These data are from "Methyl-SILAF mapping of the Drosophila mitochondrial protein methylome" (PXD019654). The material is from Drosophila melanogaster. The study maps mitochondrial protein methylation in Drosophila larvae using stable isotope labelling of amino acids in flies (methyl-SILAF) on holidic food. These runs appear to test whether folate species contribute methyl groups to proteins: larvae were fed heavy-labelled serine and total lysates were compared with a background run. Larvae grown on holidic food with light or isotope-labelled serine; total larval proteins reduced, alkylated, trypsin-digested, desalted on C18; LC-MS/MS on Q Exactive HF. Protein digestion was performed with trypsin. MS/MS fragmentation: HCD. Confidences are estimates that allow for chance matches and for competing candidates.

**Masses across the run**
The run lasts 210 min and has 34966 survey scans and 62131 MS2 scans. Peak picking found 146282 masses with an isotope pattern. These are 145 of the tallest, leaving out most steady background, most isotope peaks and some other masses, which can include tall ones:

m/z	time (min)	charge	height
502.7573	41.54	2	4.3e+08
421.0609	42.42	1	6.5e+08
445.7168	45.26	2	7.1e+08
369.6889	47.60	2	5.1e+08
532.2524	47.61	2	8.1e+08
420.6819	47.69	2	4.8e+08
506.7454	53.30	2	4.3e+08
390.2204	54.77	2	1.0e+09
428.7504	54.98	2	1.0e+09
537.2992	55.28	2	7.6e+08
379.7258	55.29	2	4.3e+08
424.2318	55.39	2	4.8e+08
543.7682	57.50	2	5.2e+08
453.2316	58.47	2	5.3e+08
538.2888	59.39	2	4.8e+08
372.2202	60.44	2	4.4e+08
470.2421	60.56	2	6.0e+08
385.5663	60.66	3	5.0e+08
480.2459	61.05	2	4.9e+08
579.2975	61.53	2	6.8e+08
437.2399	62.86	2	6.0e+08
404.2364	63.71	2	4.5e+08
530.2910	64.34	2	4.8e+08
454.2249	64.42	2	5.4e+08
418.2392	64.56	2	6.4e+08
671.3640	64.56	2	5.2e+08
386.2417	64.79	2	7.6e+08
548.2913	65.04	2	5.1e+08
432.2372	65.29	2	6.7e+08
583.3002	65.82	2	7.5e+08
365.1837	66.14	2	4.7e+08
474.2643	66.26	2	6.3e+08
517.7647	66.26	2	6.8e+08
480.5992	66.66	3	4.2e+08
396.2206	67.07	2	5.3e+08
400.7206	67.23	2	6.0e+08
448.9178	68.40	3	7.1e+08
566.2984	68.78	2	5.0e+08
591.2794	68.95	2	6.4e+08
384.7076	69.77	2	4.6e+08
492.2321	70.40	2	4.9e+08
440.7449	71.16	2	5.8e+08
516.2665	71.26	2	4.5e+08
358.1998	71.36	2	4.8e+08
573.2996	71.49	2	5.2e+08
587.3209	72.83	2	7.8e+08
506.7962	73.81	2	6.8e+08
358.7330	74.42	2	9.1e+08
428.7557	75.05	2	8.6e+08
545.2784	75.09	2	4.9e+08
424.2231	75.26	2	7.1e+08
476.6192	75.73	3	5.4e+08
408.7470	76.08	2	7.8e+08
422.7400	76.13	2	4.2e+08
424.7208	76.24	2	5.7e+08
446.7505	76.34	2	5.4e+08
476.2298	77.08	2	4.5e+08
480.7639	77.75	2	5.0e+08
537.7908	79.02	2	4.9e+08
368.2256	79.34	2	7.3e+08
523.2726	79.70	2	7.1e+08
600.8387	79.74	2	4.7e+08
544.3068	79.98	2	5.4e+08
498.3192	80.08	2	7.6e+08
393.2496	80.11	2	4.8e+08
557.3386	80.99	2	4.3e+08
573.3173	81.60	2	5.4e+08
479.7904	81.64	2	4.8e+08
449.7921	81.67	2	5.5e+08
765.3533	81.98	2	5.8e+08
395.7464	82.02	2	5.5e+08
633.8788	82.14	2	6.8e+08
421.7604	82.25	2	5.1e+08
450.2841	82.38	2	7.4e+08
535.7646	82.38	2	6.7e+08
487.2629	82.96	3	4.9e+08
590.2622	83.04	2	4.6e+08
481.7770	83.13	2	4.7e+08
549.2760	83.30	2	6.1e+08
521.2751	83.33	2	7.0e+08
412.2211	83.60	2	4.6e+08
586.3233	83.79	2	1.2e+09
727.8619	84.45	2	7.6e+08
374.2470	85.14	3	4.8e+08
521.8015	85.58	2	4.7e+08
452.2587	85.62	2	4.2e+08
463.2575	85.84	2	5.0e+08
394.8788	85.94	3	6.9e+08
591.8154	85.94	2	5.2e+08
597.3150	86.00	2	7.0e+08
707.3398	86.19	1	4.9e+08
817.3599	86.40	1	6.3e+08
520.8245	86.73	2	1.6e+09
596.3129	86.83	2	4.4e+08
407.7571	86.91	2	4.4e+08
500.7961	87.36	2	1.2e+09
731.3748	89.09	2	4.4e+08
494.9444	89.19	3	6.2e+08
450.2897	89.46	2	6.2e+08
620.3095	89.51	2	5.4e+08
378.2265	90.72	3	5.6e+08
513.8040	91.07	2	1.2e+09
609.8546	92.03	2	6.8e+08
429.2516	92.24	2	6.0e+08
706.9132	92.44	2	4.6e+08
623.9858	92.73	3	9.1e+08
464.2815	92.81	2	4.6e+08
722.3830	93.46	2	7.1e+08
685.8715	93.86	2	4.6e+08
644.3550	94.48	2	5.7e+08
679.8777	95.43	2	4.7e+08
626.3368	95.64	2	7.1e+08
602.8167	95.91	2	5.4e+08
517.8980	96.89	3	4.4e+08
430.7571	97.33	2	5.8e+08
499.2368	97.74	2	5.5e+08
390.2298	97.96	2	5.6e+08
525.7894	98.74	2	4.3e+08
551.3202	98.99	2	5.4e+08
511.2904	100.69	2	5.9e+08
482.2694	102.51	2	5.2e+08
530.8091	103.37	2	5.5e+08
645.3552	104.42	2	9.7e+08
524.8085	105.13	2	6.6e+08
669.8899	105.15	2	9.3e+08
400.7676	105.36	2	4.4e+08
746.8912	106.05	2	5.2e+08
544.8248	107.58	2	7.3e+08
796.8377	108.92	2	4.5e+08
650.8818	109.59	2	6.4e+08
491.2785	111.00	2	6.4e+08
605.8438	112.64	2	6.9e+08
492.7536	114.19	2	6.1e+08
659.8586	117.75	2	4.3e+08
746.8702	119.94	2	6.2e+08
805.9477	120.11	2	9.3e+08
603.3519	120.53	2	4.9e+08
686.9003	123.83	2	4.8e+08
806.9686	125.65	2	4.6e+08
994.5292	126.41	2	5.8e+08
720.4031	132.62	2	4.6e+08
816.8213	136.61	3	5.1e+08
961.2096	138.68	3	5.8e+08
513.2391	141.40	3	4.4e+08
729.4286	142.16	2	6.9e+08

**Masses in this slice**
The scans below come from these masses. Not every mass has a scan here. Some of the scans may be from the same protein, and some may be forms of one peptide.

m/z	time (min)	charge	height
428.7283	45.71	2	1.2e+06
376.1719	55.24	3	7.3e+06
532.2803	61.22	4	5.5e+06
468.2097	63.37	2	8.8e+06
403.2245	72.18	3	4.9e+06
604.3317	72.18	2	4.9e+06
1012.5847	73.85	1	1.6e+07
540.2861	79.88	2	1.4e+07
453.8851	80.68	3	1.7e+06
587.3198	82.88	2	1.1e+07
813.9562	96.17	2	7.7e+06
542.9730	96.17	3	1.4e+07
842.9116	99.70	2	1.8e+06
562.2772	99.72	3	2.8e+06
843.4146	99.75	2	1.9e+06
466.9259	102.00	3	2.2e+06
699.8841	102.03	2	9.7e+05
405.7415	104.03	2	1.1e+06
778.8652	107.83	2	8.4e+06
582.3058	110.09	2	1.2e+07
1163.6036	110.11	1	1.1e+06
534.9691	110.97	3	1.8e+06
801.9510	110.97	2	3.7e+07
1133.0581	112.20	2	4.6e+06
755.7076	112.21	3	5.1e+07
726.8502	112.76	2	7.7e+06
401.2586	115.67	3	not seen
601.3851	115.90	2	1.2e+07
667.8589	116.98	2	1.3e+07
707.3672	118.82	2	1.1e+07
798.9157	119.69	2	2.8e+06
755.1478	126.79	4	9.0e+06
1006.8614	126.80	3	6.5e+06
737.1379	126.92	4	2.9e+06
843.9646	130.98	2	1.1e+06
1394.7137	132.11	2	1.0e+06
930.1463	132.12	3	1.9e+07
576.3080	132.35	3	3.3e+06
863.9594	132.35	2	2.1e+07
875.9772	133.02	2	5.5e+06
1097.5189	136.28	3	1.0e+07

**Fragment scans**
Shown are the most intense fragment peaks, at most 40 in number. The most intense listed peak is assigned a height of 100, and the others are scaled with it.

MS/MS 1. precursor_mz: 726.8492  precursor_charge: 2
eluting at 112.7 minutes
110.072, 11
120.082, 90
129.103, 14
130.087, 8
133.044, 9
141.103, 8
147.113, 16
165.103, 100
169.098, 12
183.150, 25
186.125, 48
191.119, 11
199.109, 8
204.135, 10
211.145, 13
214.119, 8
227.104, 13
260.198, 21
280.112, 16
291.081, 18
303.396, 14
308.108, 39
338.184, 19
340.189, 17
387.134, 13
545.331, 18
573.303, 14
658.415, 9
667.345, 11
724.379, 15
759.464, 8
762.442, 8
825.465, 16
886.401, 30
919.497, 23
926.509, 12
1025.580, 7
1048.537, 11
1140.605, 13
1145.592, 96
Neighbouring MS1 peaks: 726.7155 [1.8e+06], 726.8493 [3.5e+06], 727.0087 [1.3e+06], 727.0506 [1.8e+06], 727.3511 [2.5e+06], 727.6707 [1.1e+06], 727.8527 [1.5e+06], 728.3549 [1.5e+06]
Annotation: y1 +K at 147.113 | y2 +I at 260.198 | y5 +GLD at 545.331 | y6 +L at 658.415 | y7 +T at 759.464 | y8 +C[Carbamidomethyl] at 919.497 | y9 +E at 1048.537 | y10 +P at 1145.592 | y10 2+ at 573.303 | b2 +FC[Carbamidomethyl] at 308.108 | y1-H2O at 129.103 | y1-NH3 at 130.087 | a2 at 280.112 | internal-PE-CO at 199.109 | internal-PE at 227.104 | internal-C[Carbamidomethyl]PE at 387.134 | imm. F at 120.082 | imm. C(cam) at 133.044
Proposed peptide: FC[Carbamidomethyl]PEC[Carbamidomethyl]TLGLDIK
Conf.: firm
Close rivals: n/a

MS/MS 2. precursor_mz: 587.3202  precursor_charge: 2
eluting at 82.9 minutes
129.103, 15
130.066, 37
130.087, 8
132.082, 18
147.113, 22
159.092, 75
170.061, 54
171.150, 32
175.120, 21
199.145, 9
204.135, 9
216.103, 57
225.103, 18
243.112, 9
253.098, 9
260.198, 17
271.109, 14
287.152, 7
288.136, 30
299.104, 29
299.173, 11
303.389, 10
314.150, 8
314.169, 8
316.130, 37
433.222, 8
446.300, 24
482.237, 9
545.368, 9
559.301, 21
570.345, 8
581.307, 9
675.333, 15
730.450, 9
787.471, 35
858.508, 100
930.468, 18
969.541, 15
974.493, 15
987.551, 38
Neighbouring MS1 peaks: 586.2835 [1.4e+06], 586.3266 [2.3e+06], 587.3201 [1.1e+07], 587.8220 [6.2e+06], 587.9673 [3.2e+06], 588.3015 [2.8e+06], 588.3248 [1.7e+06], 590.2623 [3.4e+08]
Annotation: y1 +K at 147.113 | y2 +I at 260.198 | y4 +SV at 446.300 | y5 +V at 545.368 | y7 +GQ at 730.450 | y8 +G at 787.471 | y9 +A at 858.508 | y10 +E at 987.551 | b2 +WE at 316.130 | y1-H2O at 129.103 | y1-NH3 at 130.087 | y10-H2O at 969.541 | a2 at 288.136 | internal-GGQ at 243.112 | imm. W at 159.092
Proposed peptide: WEAGGQVSVIK
Conf.: firm
Close rivals: n/a

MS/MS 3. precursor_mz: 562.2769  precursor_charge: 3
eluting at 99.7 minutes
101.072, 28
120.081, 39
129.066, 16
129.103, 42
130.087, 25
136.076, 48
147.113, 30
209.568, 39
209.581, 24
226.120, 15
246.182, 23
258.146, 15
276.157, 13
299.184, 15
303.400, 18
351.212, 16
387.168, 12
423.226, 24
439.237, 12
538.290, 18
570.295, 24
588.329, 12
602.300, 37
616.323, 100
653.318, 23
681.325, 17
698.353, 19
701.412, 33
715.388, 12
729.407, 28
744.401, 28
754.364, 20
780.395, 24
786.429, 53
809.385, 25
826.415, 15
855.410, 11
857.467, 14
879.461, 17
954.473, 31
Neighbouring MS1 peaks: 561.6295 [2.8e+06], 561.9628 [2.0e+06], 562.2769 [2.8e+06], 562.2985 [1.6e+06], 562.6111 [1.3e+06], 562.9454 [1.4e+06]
Annotation: y1 +K at 147.113 | y2 +V at 246.182 | y4 +YE at 538.290 | y5 +D at 653.318 | y6 +T at 754.364 | y7 +T at 855.410 | b3 +KFY at 439.237 | b4 +Y at 602.300 | b5 +I at 715.388 | y1-H2O at 129.103 | y1-NH3 at 130.087 | b5-NH3 at 698.353 | imm. F at 120.081 | imm. Y at 136.076
Proposed peptide: KFYYIDTTDYEVK
Conf.: firm
Close rivals: n/a
Further peaks fit a co-eluting peptide: AARPYGIGAQQFFEK (3+), giving y2 at 276.157 | b3 at 299.184 | y3 at 423.226 | y4 at 570.295 | b6 at 616.323 | b7 at 729.407 | b8 at 786.429 | y6 at 826.415 | b9 at 857.467 | y8 at 954.473

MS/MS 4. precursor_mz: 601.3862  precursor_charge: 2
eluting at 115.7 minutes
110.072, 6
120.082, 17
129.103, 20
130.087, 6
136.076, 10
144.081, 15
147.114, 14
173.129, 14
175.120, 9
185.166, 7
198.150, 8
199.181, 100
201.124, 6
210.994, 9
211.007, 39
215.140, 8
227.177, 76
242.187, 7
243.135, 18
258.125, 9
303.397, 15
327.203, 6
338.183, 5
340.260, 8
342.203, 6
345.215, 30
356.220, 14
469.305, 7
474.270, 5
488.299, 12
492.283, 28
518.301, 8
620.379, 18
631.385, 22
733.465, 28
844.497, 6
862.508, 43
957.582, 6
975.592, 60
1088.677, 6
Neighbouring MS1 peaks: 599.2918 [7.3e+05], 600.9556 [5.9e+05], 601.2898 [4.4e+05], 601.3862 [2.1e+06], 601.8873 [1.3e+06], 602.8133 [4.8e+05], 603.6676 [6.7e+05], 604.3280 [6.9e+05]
Annotation: y1 +K at 147.114 | y3 +PT at 345.215 | y4 +F at 492.283 | y5 +K at 620.379 | y6 +I at 733.465 | y7 +E at 862.508 | y8 +L at 975.592 | y8 2+ at 488.299 | y9 +L at 1088.677 | b2 +IL at 227.177 | b3 +L at 340.260 | b4 +E at 469.305 | y1-H2O at 129.103 | y1-NH3 at 130.087 | y3-H2O at 327.203 | y4-H2O at 474.270 | y7-H2O at 844.497 | y8-H2O at 957.582 | a2 at 199.181 | internal-LE-CO at 215.140 | internal-IK at 242.187 | internal-LE at 243.135 | internal-LLE at 356.220 | internal-EIKF at 518.301 | imm. F at 120.082
Proposed peptide: ILLEIKFPTK
Conf.: firm
Close rivals: n/a

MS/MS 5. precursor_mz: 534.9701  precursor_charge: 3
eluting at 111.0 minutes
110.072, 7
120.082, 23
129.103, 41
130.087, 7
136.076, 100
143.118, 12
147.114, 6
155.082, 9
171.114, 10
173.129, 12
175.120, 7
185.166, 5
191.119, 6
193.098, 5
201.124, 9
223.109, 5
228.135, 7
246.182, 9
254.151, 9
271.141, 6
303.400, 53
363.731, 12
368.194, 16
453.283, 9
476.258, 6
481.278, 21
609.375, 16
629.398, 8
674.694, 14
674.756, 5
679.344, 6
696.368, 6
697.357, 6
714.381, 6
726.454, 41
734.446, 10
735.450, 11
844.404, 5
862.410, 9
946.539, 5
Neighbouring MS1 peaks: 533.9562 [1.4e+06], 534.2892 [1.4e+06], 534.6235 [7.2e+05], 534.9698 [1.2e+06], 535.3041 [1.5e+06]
Annotation: y2 +KV at 246.182 | y6 at 629.398 | y7 +P at 726.454 | y7 2+ at 363.731 | y9 +GY at 946.539 | b2 +VT at 201.124 | b8 at 714.381 | b8-H2O at 696.368 | b8-NH3 at 697.357 | a2 at 173.129 | internal-PGV at 254.151 | internal-GVN at 271.141 | internal-PGVN at 368.194 | internal-PGVNL at 481.278 | internal-PGVNLK at 609.375 | imm. Y at 136.076
Proposed peptide: VTGLNATGYPGVNLKV
Conf.: good
Close rivals: n/a

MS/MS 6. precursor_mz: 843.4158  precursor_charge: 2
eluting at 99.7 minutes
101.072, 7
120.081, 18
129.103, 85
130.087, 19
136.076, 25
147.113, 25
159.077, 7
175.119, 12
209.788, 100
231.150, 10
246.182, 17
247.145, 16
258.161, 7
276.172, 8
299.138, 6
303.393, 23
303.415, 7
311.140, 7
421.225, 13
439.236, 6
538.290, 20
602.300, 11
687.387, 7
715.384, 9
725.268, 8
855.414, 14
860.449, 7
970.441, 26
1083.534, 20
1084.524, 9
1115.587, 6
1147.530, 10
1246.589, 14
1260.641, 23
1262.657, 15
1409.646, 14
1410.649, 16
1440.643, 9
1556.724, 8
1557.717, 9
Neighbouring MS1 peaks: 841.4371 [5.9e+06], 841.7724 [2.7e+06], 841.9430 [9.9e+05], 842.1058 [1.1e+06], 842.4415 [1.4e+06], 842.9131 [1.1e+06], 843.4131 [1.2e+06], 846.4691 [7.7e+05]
Annotation: y1 +K at 147.113 | y2 +V at 246.182 | y4 +YE at 538.290 | y7 +TTD at 855.414 | y8 +D at 970.441 | y9 +I at 1083.534 | y10 +Y at 1246.589 | y11 +Y at 1409.646 | y12 +F at 1556.724 | b2 +KF at 276.172 | b3 +Y at 439.236 | b4 +Y at 602.300 | b5 +I at 715.384 | b9 at 1147.530 | y1-H2O at 129.103 | y1-NH3 at 130.087 | b2-H2O at 258.161 | b3-H2O at 421.225 | a5 at 687.387 | internal-FY at 311.140 | imm. F at 120.081 | imm. Y at 136.076 | y11 isotope at 1410.649 | y12 isotope at 1557.717
Proposed peptide: KFYYIDTTDYEVK isolated at M+1
Conf.: firm
Close rivals: n/a

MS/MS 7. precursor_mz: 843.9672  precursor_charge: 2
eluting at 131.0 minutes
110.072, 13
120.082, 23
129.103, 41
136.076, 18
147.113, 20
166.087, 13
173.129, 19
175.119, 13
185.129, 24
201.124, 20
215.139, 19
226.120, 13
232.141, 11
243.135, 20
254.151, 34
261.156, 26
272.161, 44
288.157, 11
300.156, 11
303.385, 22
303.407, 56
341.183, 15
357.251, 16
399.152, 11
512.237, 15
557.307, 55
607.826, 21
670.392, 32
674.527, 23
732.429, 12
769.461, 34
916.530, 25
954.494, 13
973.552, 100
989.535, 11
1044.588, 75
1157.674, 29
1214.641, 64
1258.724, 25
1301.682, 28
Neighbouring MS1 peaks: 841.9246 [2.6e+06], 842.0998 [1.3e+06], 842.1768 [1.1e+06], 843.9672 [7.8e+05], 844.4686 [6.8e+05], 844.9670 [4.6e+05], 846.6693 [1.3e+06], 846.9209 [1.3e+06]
Annotation: y1 +R at 175.119 | y2 +G at 232.141 | y5 +PVE at 557.307 | y6 +L at 670.392 | y7 +V at 769.461 | y8 +F at 916.530 | y9 +G at 973.552 | y10 +A at 1044.588 | y11 +L at 1157.674 | y12 +T at 1258.724 | b2 +IE at 243.135 | b3 +G at 300.156 | b5-H2O at 512.237 | a2 at 215.139 | a3 at 272.161 | internal-LA at 185.129 | imm. F at 120.082
Proposed peptide: IEGETLAGFVLPVEGR
Conf.: good
Close rivals: n/a

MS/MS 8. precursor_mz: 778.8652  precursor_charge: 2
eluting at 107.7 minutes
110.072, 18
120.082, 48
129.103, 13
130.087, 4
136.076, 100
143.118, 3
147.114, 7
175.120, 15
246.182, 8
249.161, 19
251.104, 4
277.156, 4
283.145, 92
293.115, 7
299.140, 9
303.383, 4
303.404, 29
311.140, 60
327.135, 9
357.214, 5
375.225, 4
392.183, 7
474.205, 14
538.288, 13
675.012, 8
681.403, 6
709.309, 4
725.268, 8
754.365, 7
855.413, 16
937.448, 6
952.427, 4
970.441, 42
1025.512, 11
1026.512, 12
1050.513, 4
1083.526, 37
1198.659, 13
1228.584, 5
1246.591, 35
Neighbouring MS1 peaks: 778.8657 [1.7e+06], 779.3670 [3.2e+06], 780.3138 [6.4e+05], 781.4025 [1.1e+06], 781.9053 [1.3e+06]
Against scan 3, the neutral mass is about 128.09 Da lighter. Recurring here: that scan's y1, y2, y4, y6 and y7. Moved by the same mass: that scan's b3 to 311.140 (b2 here), b4 to 474.205 (b3 here).
Annotation: y1 +K at 147.114 | y2 +V at 246.182 | y3 +E at 375.225 | y4 +Y at 538.288 | y6 +TD at 754.365 | y7 +T at 855.413 | y8 +D at 970.441 | y9 +I at 1083.526 | y10 +Y at 1246.591 | b2 +FY at 311.140 | b3 +Y at 474.205 | y1-H2O at 129.103 | y1-NH3 at 130.087 | y3-H2O at 357.214 | y8-H2O at 952.427 | y10-H2O at 1228.584 | a2 at 283.145 | internal-YI-CO at 249.161 | internal-YI at 277.156 | internal-YE at 293.115 | internal-YY-CO at 299.140 | internal-YY at 327.135 | internal-YID at 392.183 | imm. F at 120.082 | imm. Y at 136.076
Proposed peptide: FYYIDTTDYEVK
Conf.: firm
Close rivals: n/a

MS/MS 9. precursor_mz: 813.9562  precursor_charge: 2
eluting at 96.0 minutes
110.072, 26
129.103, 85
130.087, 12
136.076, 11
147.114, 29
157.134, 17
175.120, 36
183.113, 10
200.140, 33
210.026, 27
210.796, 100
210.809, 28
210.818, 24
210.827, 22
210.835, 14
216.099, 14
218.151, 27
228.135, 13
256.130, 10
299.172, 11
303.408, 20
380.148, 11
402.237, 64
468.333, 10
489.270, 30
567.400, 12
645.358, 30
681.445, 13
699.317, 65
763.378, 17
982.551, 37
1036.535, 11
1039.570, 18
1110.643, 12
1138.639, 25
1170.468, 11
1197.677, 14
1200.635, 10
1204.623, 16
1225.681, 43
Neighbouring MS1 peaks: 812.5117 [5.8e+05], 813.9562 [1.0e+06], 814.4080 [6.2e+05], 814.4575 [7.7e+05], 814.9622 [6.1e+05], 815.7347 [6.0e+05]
Annotation: y1 +K at 147.114 | y2 +A at 218.151 | y4 +PS at 402.237 | y5 +S at 489.270 | y7 +GV at 645.358 | b4 at 468.333 | b5 +V at 567.400 | b6 +N at 681.445 | b8 +WD at 982.551 | b9 +G at 1039.570 | b10 +V at 1138.639 | b11 +S at 1225.681 | y1-H2O at 129.103 | y1-NH3 at 130.087 | y2-H2O at 200.140 | a10 at 1110.643 | a11 at 1197.677 | internal-PSA at 256.130
Proposed peptide: RVVIVNWDGVSPSAK
Conf.: firm
Close rivals: n/a

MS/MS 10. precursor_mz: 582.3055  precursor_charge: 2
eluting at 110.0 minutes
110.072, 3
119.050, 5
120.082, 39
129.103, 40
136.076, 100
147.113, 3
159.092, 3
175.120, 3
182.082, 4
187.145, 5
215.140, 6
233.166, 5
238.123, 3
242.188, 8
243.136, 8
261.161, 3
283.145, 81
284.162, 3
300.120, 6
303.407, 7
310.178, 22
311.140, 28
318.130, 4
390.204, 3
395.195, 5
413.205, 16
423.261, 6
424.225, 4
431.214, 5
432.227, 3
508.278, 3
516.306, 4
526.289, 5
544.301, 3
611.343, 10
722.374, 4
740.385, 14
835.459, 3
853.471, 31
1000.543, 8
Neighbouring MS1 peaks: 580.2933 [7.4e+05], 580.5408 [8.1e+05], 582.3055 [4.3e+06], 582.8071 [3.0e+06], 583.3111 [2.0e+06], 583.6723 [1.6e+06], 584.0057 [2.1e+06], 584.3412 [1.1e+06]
Annotation: y1 +Y at 182.082 | y2 +K at 310.178 | y3 +I at 423.261 | y5 +ST at 611.343 | y6 +E at 740.385 | y7 +L at 853.471 | y8 +F at 1000.543 | b2 +YF at 311.140 | b3 +L at 424.225 | y6-H2O at 722.374 | y7-H2O at 835.459 | a2 at 283.145 | internal-TI-CO at 187.145 | internal-TI at 215.140 | internal-FL-CO at 233.166 | internal-IK at 242.188 | internal-LE at 243.136 | internal-FL at 261.161 | internal-EST-H2O at 300.120 | internal-EST at 318.130 | internal-FLE at 390.204 | internal-LEST at 431.214 | imm. F at 120.082 | imm. Y at 136.076
Proposed peptide: YFLESTIKY
Conf.: firm
Close rivals: n/a

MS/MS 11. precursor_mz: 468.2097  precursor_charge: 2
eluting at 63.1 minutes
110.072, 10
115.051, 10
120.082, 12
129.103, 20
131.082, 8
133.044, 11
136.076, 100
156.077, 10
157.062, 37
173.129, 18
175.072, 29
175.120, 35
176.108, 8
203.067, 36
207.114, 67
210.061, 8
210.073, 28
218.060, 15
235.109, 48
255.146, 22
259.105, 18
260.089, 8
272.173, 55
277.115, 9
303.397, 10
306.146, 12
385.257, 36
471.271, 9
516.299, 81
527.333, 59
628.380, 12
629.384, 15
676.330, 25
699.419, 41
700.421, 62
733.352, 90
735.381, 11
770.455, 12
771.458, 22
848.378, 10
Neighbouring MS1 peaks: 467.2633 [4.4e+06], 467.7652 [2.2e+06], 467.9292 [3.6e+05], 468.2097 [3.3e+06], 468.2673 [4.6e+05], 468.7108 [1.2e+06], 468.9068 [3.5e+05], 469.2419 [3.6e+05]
Annotation: y1 +R at 175.120 | y2 +P at 272.173 | y3 +L at 385.257 | y4 +M at 516.299 | y5 +C[Carbamidomethyl] at 676.330 | y6 +G at 733.352 | y7 +D at 848.378 | b2 +SD at 203.067 | b3 +G at 260.089 | y2-NH3 at 255.146 | a2 at 175.072 | imm. C(cam) at 133.044
Proposed peptide: SDGC[Carbamidomethyl]MLPR
Conf.: firm
Close rivals: n/a

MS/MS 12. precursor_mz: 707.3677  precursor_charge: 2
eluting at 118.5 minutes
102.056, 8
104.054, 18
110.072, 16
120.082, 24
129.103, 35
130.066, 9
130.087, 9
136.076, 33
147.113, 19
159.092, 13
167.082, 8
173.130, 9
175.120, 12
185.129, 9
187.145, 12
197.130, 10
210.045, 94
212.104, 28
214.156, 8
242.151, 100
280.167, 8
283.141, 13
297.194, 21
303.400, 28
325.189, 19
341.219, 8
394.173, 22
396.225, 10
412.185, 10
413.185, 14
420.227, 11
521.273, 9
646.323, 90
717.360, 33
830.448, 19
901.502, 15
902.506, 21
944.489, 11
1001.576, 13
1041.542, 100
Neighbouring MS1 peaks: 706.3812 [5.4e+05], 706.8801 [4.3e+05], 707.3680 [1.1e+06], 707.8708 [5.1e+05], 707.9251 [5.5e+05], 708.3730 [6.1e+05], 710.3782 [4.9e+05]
Annotation: y1 +K at 147.113 | y3 +WS at 420.227 | y5 +PE at 646.323 | y6 +A at 717.360 | y7 +L at 830.448 | y8 +N at 944.489 | y9 +P at 1041.542 | y9 2+ at 521.273 | b3 +AGL at 242.151 | y1-H2O at 129.103 | y1-NH3 at 130.087 | a3 at 214.156 | internal-LA at 185.129 | internal-PN at 212.104 | internal-PNL at 325.189 | internal-PNLA at 396.225 | internal-PEW at 413.185 | imm. E at 102.056 | imm. M at 104.054 | imm. W at 159.092
Proposed peptide: AGLMPNLAPEWSK
Conf.: firm
Close rivals: n/a

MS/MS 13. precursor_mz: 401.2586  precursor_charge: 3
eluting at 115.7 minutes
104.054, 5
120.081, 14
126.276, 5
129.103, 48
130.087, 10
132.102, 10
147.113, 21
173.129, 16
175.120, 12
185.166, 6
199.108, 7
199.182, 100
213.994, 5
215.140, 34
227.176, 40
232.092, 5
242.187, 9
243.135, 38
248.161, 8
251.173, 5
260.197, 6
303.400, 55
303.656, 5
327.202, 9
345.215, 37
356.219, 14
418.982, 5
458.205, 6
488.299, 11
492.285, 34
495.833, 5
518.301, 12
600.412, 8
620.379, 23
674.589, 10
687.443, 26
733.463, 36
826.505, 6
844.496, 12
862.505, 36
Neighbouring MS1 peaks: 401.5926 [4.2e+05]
The same neutral mass as scan 4, at another charge and at about the same time. Shared peaks include that scan's b2, y1, y3, y4, y5, y6, y7 and y8 2+.
Annotation: y1 +K at 147.113 | y2 +T at 248.161 | y3 +P at 345.215 | y4 +F at 492.285 | y5 +K at 620.379 | y6 +I at 733.463 | y7 +E at 862.505 | y8 2+ +L at 488.299 | b2 +IL at 227.176 | y1-H2O at 129.103 | y1-NH3 at 130.087 | y3-H2O at 327.202 | y7-H2O at 844.496 | a2 at 199.182 | internal-PT at 199.108 | internal-LE-CO at 215.140 | internal-IK at 242.187 | internal-LE at 243.135 | internal-LLE at 356.219 | internal-EIKF at 518.301 | imm. F at 120.081
Proposed peptide: ILLEIKFPTK
Conf.: firm
Close rivals: n/a

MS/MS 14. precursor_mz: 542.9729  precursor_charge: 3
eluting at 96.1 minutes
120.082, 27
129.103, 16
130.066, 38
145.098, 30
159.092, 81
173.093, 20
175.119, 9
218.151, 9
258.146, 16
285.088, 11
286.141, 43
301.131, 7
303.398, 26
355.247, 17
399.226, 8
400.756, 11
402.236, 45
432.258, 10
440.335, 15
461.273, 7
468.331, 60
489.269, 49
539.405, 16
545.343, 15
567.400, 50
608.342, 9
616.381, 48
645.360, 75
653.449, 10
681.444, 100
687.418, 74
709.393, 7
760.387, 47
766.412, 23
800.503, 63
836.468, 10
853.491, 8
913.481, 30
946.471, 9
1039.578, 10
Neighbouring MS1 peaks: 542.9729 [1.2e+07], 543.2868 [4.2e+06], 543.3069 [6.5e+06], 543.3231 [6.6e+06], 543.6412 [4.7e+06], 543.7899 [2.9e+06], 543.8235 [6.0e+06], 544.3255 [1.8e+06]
Same neutral mass as scan 9, in a different charge state and at about the same time. Recurring here: scan 9's b4, b5, b6, b9, y2, y4, y5 and y7.
Annotation: y2 +AK at 218.151 | y4 +PS at 402.236 | y5 +S at 489.269 | y7 +GV at 645.360 | y8 +D at 760.387 | y9 +W at 946.471 | b3 +RVV at 355.247 | b4 +I at 468.331 | b5 +V at 567.400 | b6 +N at 681.444 | b9 +WDG at 1039.578 | y1-H2O at 129.103 | a4 at 440.335 | a5 at 539.405 | a6 at 653.449 | internal-NW at 301.131 | imm. W at 159.092
Proposed peptide: RVVIVNWDGVSPSAK
Conf.: firm
Close rivals: n/a
Further peaks fit a co-eluting peptide: DGILAALKER (2+), giving y1 at 175.119 | b3 at 286.141 | b4 at 399.226 | y3 at 432.258 | y4 at 545.343 | y5 at 616.381 | y6 at 687.418 | y7 at 800.503

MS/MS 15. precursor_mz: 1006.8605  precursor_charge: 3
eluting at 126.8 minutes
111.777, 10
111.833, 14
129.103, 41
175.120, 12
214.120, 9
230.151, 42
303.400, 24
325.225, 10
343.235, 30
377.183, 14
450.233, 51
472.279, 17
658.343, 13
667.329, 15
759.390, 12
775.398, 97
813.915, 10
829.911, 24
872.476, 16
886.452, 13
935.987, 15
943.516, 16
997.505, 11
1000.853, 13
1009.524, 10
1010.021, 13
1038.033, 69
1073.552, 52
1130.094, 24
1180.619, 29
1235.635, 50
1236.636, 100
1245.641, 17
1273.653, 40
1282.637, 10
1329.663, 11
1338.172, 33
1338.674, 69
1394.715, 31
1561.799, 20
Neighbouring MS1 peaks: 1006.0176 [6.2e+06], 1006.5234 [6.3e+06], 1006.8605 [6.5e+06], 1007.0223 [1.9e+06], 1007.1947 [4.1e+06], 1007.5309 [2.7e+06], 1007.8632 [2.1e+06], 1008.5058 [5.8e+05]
Annotation: y1 +R at 175.120 | y12 2+ at 667.329 | y15 2+ +PVE at 829.911 | y16 2+ +L at 886.452 | y17 2+ +V at 935.987 | y18 2+ +F at 1009.524 | y19 2+ +G at 1038.033 | y20 2+ +A at 1073.552 | y21 2+ +L at 1130.094 | y22 2+ +T at 1180.619 | y24 2+ +GE at 1273.653 | y25 2+ +E at 1338.172 | y26 2+ +I at 1394.715 | b2 +TK at 230.151 | b3 +I at 343.235 | b4 +E at 472.279 | b6 +GE at 658.343 | b7 +T at 759.390 | b8 +L at 872.476 | b9 +A at 943.516 | y23-NH3 2+ at 1236.636 | y25-NH3 2+ at 1329.663 | b3-H2O at 325.225 | prec-NH3 3+ at 1000.853 | y18 2+ isotope at 1010.021 | y25 2+ isotope at 1338.674
Proposed peptide: TKIEGETLAGFVLPVEGRPQEFAVGC[Carbamidomethyl]GR isolated at M+1
Conf.: firm
Close rivals: n/a

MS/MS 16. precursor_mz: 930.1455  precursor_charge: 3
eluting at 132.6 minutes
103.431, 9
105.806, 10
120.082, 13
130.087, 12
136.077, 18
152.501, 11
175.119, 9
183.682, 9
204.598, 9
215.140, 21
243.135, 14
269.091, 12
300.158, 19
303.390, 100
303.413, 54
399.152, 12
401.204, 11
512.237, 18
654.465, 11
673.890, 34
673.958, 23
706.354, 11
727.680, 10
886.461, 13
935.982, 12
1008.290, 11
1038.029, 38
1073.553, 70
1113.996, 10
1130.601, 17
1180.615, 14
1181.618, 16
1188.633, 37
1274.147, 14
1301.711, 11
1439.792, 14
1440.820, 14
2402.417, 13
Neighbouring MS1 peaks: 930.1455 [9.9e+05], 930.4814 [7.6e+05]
Against scan 7, the neutral mass is about 1101.49 Da heavier. Recurring here: that scan's b2, b3 and y1.
Annotation: y1 +R at 175.119 | y9 2+ at 512.237 | y16 2+ at 886.461 | y17 2+ +V at 935.982 | y19 2+ +GF at 1038.029 | y20 2+ +A at 1073.553 | y22 2+ +TL at 1180.615 | b2 +IE at 243.135 | b3 +G at 300.158 | b11 at 1130.601 | a2 at 215.140 | internal-GETL at 401.204 | imm. F at 120.082
Proposed peptide: IEGETLAGFVLPVEGRPQEFAVGC[Carbamidomethyl]GR
Conf.: good
Close rivals: n/a

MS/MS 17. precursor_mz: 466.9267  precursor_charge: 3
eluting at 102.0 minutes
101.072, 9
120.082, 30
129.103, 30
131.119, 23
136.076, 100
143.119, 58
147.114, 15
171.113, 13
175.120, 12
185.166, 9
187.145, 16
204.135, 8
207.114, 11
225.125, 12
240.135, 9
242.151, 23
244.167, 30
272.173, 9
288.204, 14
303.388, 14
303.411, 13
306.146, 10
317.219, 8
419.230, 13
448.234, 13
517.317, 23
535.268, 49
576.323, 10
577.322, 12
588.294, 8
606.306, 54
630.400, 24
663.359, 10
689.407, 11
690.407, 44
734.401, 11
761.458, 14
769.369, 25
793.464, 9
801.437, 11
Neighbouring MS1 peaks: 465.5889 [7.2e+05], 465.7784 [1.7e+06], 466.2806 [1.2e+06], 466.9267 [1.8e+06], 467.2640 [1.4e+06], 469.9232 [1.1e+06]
Annotation: y1 +R at 175.120 | y2 +L at 288.204 | y3 +C[Carbamidomethyl] at 448.234 | y4 +S at 535.268 | y5 +A at 606.306 | y6 +Y at 769.369 | b4 at 517.317 | b5 +L at 630.400 | b6 +Y at 793.464 | y5-H2O at 588.294 | b2-NH3 at 240.135 | imm. Q at 101.072 | imm. F at 120.082 | imm. Y at 136.076
Proposed peptide: KQFLLYASC[Carbamidomethyl]LR
Conf.: firm
Close rivals: n/a

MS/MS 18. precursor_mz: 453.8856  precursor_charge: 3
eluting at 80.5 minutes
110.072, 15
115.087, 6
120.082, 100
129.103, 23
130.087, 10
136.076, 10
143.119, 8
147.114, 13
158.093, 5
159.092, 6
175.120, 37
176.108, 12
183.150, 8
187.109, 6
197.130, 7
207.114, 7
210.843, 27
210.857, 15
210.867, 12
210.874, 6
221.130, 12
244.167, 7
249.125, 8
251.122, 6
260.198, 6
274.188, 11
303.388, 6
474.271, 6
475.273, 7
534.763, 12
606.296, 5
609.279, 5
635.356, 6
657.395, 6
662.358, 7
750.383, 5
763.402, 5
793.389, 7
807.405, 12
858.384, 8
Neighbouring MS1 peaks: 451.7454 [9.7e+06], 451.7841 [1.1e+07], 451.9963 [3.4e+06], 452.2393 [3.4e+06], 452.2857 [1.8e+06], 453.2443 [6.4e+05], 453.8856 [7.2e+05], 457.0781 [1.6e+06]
Annotation: y1 +K at 147.114 | y5 at 606.296 | y7 +DH at 858.384 | y9 2+ +PL at 534.763 | y1-H2O at 129.103 | y1-NH3 at 130.087 | imm. H at 110.072 | imm. F at 120.082
Proposed peptide: GSFPLDHEGLC[Carbamidomethyl]K
Conf.: good
Close rivals: n/a

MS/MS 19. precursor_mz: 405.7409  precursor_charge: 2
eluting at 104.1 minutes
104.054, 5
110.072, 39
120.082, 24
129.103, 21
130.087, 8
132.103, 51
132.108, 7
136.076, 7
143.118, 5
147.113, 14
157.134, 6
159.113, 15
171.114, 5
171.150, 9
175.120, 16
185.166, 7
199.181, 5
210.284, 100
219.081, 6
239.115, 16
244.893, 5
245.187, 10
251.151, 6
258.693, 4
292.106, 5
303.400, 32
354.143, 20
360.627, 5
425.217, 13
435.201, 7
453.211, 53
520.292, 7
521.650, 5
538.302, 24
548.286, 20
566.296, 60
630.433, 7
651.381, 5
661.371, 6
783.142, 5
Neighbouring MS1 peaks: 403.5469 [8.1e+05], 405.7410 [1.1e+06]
Annotation: y1 +L at 132.103 | y2 +I at 245.187 | b2 +HT at 239.115 | b3 +D at 354.143 | b4 +V at 453.211 | b5 +L at 566.296 | b4-H2O at 435.201 | b5-H2O at 548.286 | b6-H2O at 661.371 | a4 at 425.217 | a5 at 538.302 | imm. H at 110.072
Proposed peptide: HTDVLIL
Conf.: firm
Close rivals: n/a

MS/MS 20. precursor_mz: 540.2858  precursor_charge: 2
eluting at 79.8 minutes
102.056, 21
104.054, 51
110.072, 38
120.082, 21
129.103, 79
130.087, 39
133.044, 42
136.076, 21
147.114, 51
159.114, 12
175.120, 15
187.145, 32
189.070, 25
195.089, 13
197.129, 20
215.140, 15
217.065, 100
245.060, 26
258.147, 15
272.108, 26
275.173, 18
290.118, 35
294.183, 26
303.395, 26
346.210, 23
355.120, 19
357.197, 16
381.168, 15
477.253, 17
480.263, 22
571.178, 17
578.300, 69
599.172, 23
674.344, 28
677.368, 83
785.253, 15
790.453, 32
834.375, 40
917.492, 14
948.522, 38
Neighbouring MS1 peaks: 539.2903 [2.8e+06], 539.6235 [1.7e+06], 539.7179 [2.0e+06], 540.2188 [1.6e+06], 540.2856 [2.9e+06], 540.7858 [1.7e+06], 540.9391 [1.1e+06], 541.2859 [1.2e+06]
Annotation: y1 +K at 147.114 | y2 +Q at 275.173 | y3 +A at 346.210 | y4 +M at 477.253 | y5 +T at 578.300 | y6 +V at 677.368 | y7 +L at 790.453 | y9 +GT at 948.522 | b2 +MG at 189.070 | b3 +T at 290.118 | y1-H2O at 129.103 | y1-NH3 at 130.087 | y2-NH3 at 258.147 | b3-H2O at 272.108 | internal-TL-CO at 187.145 | internal-TL-H2O at 197.129 | internal-TL at 215.140 | imm. M at 104.054
Proposed peptide: MGTLVTMAQK
Conf.: firm
Close rivals: n/a

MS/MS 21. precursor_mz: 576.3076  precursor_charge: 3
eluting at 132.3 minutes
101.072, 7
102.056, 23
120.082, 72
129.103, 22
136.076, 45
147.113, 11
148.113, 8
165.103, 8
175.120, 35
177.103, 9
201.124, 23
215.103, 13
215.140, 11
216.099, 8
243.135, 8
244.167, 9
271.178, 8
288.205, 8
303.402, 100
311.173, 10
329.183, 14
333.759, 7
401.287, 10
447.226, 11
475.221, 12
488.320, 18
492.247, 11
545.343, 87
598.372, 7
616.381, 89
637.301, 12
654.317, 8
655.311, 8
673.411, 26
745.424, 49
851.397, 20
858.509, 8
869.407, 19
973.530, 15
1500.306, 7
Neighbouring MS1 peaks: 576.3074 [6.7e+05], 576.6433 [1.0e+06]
Annotation: y1 +R at 175.120 | y2 +L at 288.205 | y3 +L at 401.287 | y4 +S at 488.320 | y5 +G at 545.343 | y6 +A at 616.381 | y7 +E at 745.424 | y8 +L at 858.509 | y9 +D at 973.530 | b2 +QS at 216.099 | b3 +L at 329.183 | b4 +Y at 492.247 | b5 +Y at 655.311 | b7 +VD at 869.407 | y2-NH3 at 271.178 | y6-H2O at 598.372 | b3-H2O at 311.173 | b4-NH3 at 475.221 | b5-H2O at 637.301 | b7-H2O at 851.397 | a1 at 101.072 | internal-SL at 201.124 | internal-VD at 215.103 | internal-LE-CO at 215.140 | internal-LE at 243.135 | imm. E at 102.056 | imm. Y at 136.076
Proposed peptide: QSLYYVDLEAGSLLR
Conf.: firm
Close rivals: n/a

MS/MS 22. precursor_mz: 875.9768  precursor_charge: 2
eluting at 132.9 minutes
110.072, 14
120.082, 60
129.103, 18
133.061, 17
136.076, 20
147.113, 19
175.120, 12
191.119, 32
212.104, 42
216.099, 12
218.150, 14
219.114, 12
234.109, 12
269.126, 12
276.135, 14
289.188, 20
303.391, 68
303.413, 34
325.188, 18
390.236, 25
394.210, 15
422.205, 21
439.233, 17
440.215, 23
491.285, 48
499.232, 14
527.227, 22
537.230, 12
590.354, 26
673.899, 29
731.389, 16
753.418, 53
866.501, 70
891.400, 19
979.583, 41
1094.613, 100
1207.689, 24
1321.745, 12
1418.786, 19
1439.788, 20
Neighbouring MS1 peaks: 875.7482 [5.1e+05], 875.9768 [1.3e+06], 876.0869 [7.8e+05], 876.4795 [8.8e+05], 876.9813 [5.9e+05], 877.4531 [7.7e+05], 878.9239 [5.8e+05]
Annotation: y1 +K at 147.113 | y2 +A at 218.150 | y3 +A at 289.188 | y4 +T at 390.236 | y5 +T at 491.285 | y6 +V at 590.354 | y7 +Y at 753.418 | y8 +L at 866.501 | y9 +I at 979.583 | y10 +D at 1094.613 | y11 +L at 1207.689 | y12 +N at 1321.745 | y13 +P at 1418.786 | b2 +AF at 219.114 | b3 +G at 276.135 | y1-H2O at 129.103 | b6-NH3 at 527.227 | a2 at 191.119 | internal-PN at 212.104 | internal-GPN at 269.126 | internal-PNL at 325.188 | internal-PNLD at 440.215 | imm. F at 120.082 | imm. Y at 136.076
Proposed peptide: AFGGPNLDILYVTTAAK
Conf.: firm
Close rivals: n/a

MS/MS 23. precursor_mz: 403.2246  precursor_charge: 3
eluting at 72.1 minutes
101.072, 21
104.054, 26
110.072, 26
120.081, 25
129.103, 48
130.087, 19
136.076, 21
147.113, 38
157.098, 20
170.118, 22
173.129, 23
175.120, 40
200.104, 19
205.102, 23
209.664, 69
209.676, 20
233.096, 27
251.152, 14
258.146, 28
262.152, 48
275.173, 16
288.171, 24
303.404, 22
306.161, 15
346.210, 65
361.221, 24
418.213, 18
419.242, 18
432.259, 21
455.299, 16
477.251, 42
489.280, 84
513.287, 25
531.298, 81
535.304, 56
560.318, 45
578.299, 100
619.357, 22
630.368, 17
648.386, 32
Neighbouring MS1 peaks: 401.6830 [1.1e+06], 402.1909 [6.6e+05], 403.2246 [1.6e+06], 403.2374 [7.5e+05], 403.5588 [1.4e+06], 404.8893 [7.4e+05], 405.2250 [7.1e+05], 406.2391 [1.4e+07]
Against scan 20, this peptide measures about 128.09 Da heavier. Shared peaks include scan 20's y1, y2, y3, y4 and y5. Shifted by that mass: scan 20's b3 to 418.213 (b4 here).
Annotation: y1 +K at 147.113 | y2 +Q at 275.173 | y3 +A at 346.210 | y4 +M at 477.251 | y5 +T at 578.299 | b4 at 418.213 | b5 +L at 531.298 | b6 +V at 630.368 | y1-H2O at 129.103 | y1-NH3 at 130.087 | y2-NH3 at 258.146 | b5-H2O at 513.287 | imm. Q at 101.072 | imm. M at 104.054
Proposed peptide: KMGTLVTMAQK
Conf.: firm
Close rivals: n/a

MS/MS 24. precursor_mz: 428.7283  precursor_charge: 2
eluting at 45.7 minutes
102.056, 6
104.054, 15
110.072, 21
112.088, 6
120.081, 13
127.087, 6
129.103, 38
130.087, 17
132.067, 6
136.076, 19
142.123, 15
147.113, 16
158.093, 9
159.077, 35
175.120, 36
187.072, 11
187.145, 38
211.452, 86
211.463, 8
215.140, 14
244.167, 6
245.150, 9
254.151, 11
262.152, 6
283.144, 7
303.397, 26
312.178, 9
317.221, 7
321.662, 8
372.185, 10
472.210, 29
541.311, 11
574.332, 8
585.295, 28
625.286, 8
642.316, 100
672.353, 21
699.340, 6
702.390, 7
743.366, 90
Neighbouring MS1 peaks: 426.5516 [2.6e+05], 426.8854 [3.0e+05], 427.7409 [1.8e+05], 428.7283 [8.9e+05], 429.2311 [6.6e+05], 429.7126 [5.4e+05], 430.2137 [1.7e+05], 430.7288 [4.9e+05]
Annotation: y1 +R at 175.120 | y2 +H at 312.178 | y3 +C[Carbamidomethyl] at 472.210 | y4 +L at 585.295 | y5 +G at 642.316 | y5 2+ at 321.662 | y6 +T at 743.366 | y6 2+ at 372.185 | b2 +IT at 215.140 | y1-NH3 at 158.093 | y5-NH3 at 625.286 | b3-H2O at 254.151 | a2 at 187.145 | a3 at 244.167 | internal-TG at 159.077 | imm. H at 110.072 | imm. R-NH3 at 112.088
Proposed peptide: ITGLC[Carbamidomethyl]HR
Conf.: firm
Close rivals: n/a

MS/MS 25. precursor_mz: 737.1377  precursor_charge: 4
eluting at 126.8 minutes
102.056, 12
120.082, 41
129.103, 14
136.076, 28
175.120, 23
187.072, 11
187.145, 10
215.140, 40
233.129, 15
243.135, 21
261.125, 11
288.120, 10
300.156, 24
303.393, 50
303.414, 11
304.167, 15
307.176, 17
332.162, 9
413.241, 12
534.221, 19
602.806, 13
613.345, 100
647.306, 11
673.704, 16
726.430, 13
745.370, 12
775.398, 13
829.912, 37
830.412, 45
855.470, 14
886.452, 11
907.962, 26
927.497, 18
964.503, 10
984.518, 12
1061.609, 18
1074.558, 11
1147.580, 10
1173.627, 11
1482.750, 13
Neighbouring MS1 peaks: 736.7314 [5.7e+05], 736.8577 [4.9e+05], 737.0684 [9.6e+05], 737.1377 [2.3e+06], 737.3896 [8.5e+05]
Annotation: y1 +R at 175.120 | y7 at 775.398 | y16 2+ at 907.962 | y17 2+ +L at 964.503 | b2 +IE at 243.135 | b3 +G at 300.156 | a2 at 215.140 | internal-GET at 288.120 | internal-GFV at 304.167 | imm. E at 102.056 | imm. F at 120.082
Proposed peptide: IEGETLAGFVLPVEGRPQEFAVGC[Carbamidomethyl]GRR isolated at M+1
Conf.: good
Close rivals: n/a

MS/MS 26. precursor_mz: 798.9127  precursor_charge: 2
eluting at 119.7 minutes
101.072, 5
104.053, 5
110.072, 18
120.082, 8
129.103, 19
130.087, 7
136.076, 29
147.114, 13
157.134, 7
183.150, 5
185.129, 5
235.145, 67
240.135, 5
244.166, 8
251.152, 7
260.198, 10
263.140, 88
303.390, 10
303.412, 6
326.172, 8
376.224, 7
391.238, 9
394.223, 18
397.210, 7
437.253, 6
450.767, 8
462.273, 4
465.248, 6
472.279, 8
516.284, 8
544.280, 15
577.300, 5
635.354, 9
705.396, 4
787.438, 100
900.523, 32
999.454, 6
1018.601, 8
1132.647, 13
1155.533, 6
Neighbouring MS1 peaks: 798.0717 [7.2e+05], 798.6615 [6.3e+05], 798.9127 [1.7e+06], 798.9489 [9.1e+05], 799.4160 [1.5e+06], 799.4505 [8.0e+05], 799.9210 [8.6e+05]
Annotation: -
Proposed peptide: unidentified

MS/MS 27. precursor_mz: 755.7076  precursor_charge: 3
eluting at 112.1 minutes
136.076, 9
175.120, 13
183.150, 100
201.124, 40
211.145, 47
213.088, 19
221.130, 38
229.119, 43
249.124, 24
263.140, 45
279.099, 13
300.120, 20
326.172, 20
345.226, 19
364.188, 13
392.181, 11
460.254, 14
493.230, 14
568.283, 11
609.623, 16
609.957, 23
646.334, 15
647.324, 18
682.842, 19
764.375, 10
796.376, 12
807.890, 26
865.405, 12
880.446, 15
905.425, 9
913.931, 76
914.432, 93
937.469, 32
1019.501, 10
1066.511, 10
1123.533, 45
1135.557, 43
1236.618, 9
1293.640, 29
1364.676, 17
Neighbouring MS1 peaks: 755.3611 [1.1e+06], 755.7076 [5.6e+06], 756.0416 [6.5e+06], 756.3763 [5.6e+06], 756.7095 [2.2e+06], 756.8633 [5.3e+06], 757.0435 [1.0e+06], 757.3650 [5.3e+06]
Annotation: y1 +R at 175.120 | y3 +VA at 345.226 | y4 +D at 460.254 | y5 +W at 646.334 | y7 +PH at 880.446 | y8 +G at 937.469 | y9 +E at 1066.511 | y10 +G at 1123.533 | y11 +L at 1236.618 | y12 +G at 1293.640 | y12 2+ at 647.324 | y13 +A at 1364.676 | y13 2+ at 682.842 | y14 2+ +Y at 764.375 | y15 2+ +S at 807.890 | y16 2+ +D at 865.405 | y17 2+ +P at 913.931 | b2 +VE at 229.119 | b3 +P at 326.172 | y17-NH3 2+ at 905.425 | a2 at 201.124 | internal-PL-CO at 183.150 | internal-PL at 211.145 | internal-PD at 213.088 | internal-PDS at 300.120 | imm. Y at 136.076 | y17 2+ isotope at 914.432
Proposed peptide: VEPLPDSYAGLGEGPHWDVAR
Conf.: firm
Close rivals: n/a

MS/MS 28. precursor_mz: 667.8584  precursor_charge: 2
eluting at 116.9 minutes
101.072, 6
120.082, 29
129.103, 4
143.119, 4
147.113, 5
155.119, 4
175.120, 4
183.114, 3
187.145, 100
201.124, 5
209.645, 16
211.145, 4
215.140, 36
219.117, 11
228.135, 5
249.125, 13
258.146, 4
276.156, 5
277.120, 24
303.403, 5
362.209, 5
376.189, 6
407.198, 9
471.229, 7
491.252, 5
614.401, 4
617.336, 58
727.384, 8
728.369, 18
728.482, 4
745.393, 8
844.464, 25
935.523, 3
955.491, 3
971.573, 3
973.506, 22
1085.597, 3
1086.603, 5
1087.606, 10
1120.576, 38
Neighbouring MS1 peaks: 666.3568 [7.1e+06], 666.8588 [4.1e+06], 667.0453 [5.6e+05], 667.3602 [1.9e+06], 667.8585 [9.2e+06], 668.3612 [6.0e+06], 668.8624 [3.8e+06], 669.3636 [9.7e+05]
Annotation: y1 +K at 147.113 | y2 +E at 276.156 | y3 +M at 407.198 | y5 +PL at 617.336 | y6 +Q at 745.393 | y7 +V at 844.464 | y8 +E at 973.506 | y9 +F at 1120.576 | b2 +TL at 215.140 | b3 +F at 362.209 | b4 +E at 491.252 | y1-H2O at 129.103 | y2-H2O at 258.146 | y6-H2O at 727.384 | y6-NH3 at 728.369 | y8-H2O at 955.491 | a2 at 187.145 | internal-PL at 211.145 | internal-VQ at 228.135 | internal-FE-CO at 249.125 | internal-FE at 277.120 | internal-FEV at 376.189 | internal-PLME at 471.229 | imm. Q at 101.072 | imm. F at 120.082
Proposed peptide: TLFEVQPLMEK
Conf.: firm
Close rivals: n/a

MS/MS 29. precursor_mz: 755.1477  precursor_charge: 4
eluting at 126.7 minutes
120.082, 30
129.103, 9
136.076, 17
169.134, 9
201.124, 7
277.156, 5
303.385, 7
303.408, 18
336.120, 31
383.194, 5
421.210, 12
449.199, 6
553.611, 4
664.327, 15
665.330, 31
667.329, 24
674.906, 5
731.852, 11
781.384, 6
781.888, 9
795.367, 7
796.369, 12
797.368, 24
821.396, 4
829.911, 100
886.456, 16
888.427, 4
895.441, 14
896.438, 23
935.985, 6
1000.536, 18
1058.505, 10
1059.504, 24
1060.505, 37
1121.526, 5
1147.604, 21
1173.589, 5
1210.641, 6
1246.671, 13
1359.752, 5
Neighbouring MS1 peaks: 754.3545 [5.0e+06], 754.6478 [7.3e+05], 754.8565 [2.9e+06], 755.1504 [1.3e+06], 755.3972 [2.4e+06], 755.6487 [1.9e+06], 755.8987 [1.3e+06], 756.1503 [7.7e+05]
Compared with scan 16, this peptide measures about 229.15 Da heavier. Recurring here: scan 16's y16 2+ and y17 2+. Shifted by that mass: scan 16's b11 to 1359.752 (b13 here).
Annotation: y4 at 449.199 | y12 2+ at 667.329 | y13 2+ +E at 731.852 | y14 2+ +V at 781.384 | y15 2+ +P at 829.911 | y15 3+ at 553.611 | y16 2+ +L at 886.456 | y17 2+ +V at 935.985 | b10 at 1000.536 | b11 +F at 1147.604 | b12 +V at 1246.671 | b13 +L at 1359.752 | y15-NH3 2+ at 821.396 | internal-PVEG at 383.194 | imm. F at 120.082 | y14 2+ isotope at 781.888
Proposed peptide: TKIEGETLAGFVLPVEGRPQEFAVGC[Carbamidomethyl]GR
Conf.: good
Close rivals: n/a

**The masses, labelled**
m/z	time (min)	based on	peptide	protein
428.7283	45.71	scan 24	ITGLC[Carbamidomethyl]HR	mRpS18A
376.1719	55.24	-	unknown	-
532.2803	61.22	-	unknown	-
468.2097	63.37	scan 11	SDGC[Carbamidomethyl]MLPR	mRpS18A
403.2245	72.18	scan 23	KMGTLVTMAQK	mRpS18A
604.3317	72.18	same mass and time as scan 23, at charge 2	KMGTLVTMAQK	mRpS18A
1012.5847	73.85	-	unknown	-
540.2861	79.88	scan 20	MGTLVTMAQK	mRpS18A
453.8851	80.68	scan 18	GSFPLDHEGLC[Carbamidomethyl]K	LD37882p1 (E1JGR4)
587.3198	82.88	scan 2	WEAGGQVSVIK	regucalcin-RD
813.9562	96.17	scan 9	RVVIVNWDGVSPSAK	regucalcin-RD
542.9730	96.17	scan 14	RVVIVNWDGVSPSAK	regucalcin-RD
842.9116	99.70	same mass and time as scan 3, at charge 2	KFYYIDTTDYEVK	regucalcin-RD
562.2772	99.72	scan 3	KFYYIDTTDYEVK	regucalcin-RD
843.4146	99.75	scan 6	KFYYIDTTDYEVK isolated at M+1	regucalcin-RD
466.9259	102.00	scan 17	KQFLLYASC[Carbamidomethyl]LR	LD37882p1 (E1JGR4)
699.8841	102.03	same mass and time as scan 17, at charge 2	KQFLLYASC[Carbamidomethyl]LR	LD37882p1 (E1JGR4)
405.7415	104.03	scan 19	HTDVLIL	mRpS18A
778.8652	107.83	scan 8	FYYIDTTDYEVK	regucalcin-RD
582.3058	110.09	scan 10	YFLESTIKY	mRpS18A
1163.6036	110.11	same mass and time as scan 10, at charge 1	YFLESTIKY	mRpS18A
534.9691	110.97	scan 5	VTGLNATGYPGVNLKV	regucalcin-RD
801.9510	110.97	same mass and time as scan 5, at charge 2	VTGLNATGYPGVNLKV	regucalcin-RD
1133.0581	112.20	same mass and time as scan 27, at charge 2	VEPLPDSYAGLGEGPHWDVAR	regucalcin-RD
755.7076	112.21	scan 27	VEPLPDSYAGLGEGPHWDVAR	regucalcin-RD
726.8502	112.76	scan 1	FC[Carbamidomethyl]PEC[Carbamidomethyl]TLGLDIK	mRpS18A
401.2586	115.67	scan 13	ILLEIKFPTK	regucalcin-RD
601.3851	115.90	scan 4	ILLEIKFPTK	regucalcin-RD
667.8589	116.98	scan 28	TLFEVQPLMEK	regucalcin-RD
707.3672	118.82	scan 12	AGLMPNLAPEWSK	mRpS18A
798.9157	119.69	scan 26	unknown	-
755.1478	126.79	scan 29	TKIEGETLAGFVLPVEGRPQEFAVGC[Carbamidomethyl]GR	regucalcin-RD
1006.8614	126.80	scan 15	TKIEGETLAGFVLPVEGRPQEFAVGC[Carbamidomethyl]GR isolated at M+1	regucalcin-RD
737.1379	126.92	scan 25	IEGETLAGFVLPVEGRPQEFAVGC[Carbamidomethyl]GRR isolated at M+1	regucalcin-RD
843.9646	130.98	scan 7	IEGETLAGFVLPVEGR	regucalcin-RD
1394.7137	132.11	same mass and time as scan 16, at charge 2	IEGETLAGFVLPVEGRPQEFAVGC[Carbamidomethyl]GR	regucalcin-RD
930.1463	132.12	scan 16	IEGETLAGFVLPVEGRPQEFAVGC[Carbamidomethyl]GR	regucalcin-RD
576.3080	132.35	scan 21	QSLYYVDLEAGSLLR	regucalcin-RD
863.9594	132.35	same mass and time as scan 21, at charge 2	QSLYYVDLEAGSLLR	regucalcin-RD
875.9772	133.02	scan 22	AFGGPNLDILYVTTAAK	regucalcin-RD
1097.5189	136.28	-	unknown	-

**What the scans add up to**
- Scans 1, 10, 11, 12, 19, 20, 23 and 24: 8 peptides of Large ribosomal subunit protein mL66 (mRpS18A, Q8IGA1). These scans cover residues 66-84, 90-97, 99-105, 109-132 and 147-155 of its 155 residues.
- Scans 2, 3, 4, 5, 6, 7, 8, 9, 13, 14, 15, 16, 21, 22, 25, 27, 28 and 29: 14 peptides of Regucalcin (regucalcin-RD, C6TP78). These scans cover residues 26-61, 72-114, 118-128, 164-174, 191-203, 265-274, 280-296 and 309-324 of its 324 residues.
- Scans 17 and 18: 2 peptides of LD37882p1 (Dmel\CG42496, E1JGR4). These scans cover residues 19-41 of its 94 residues.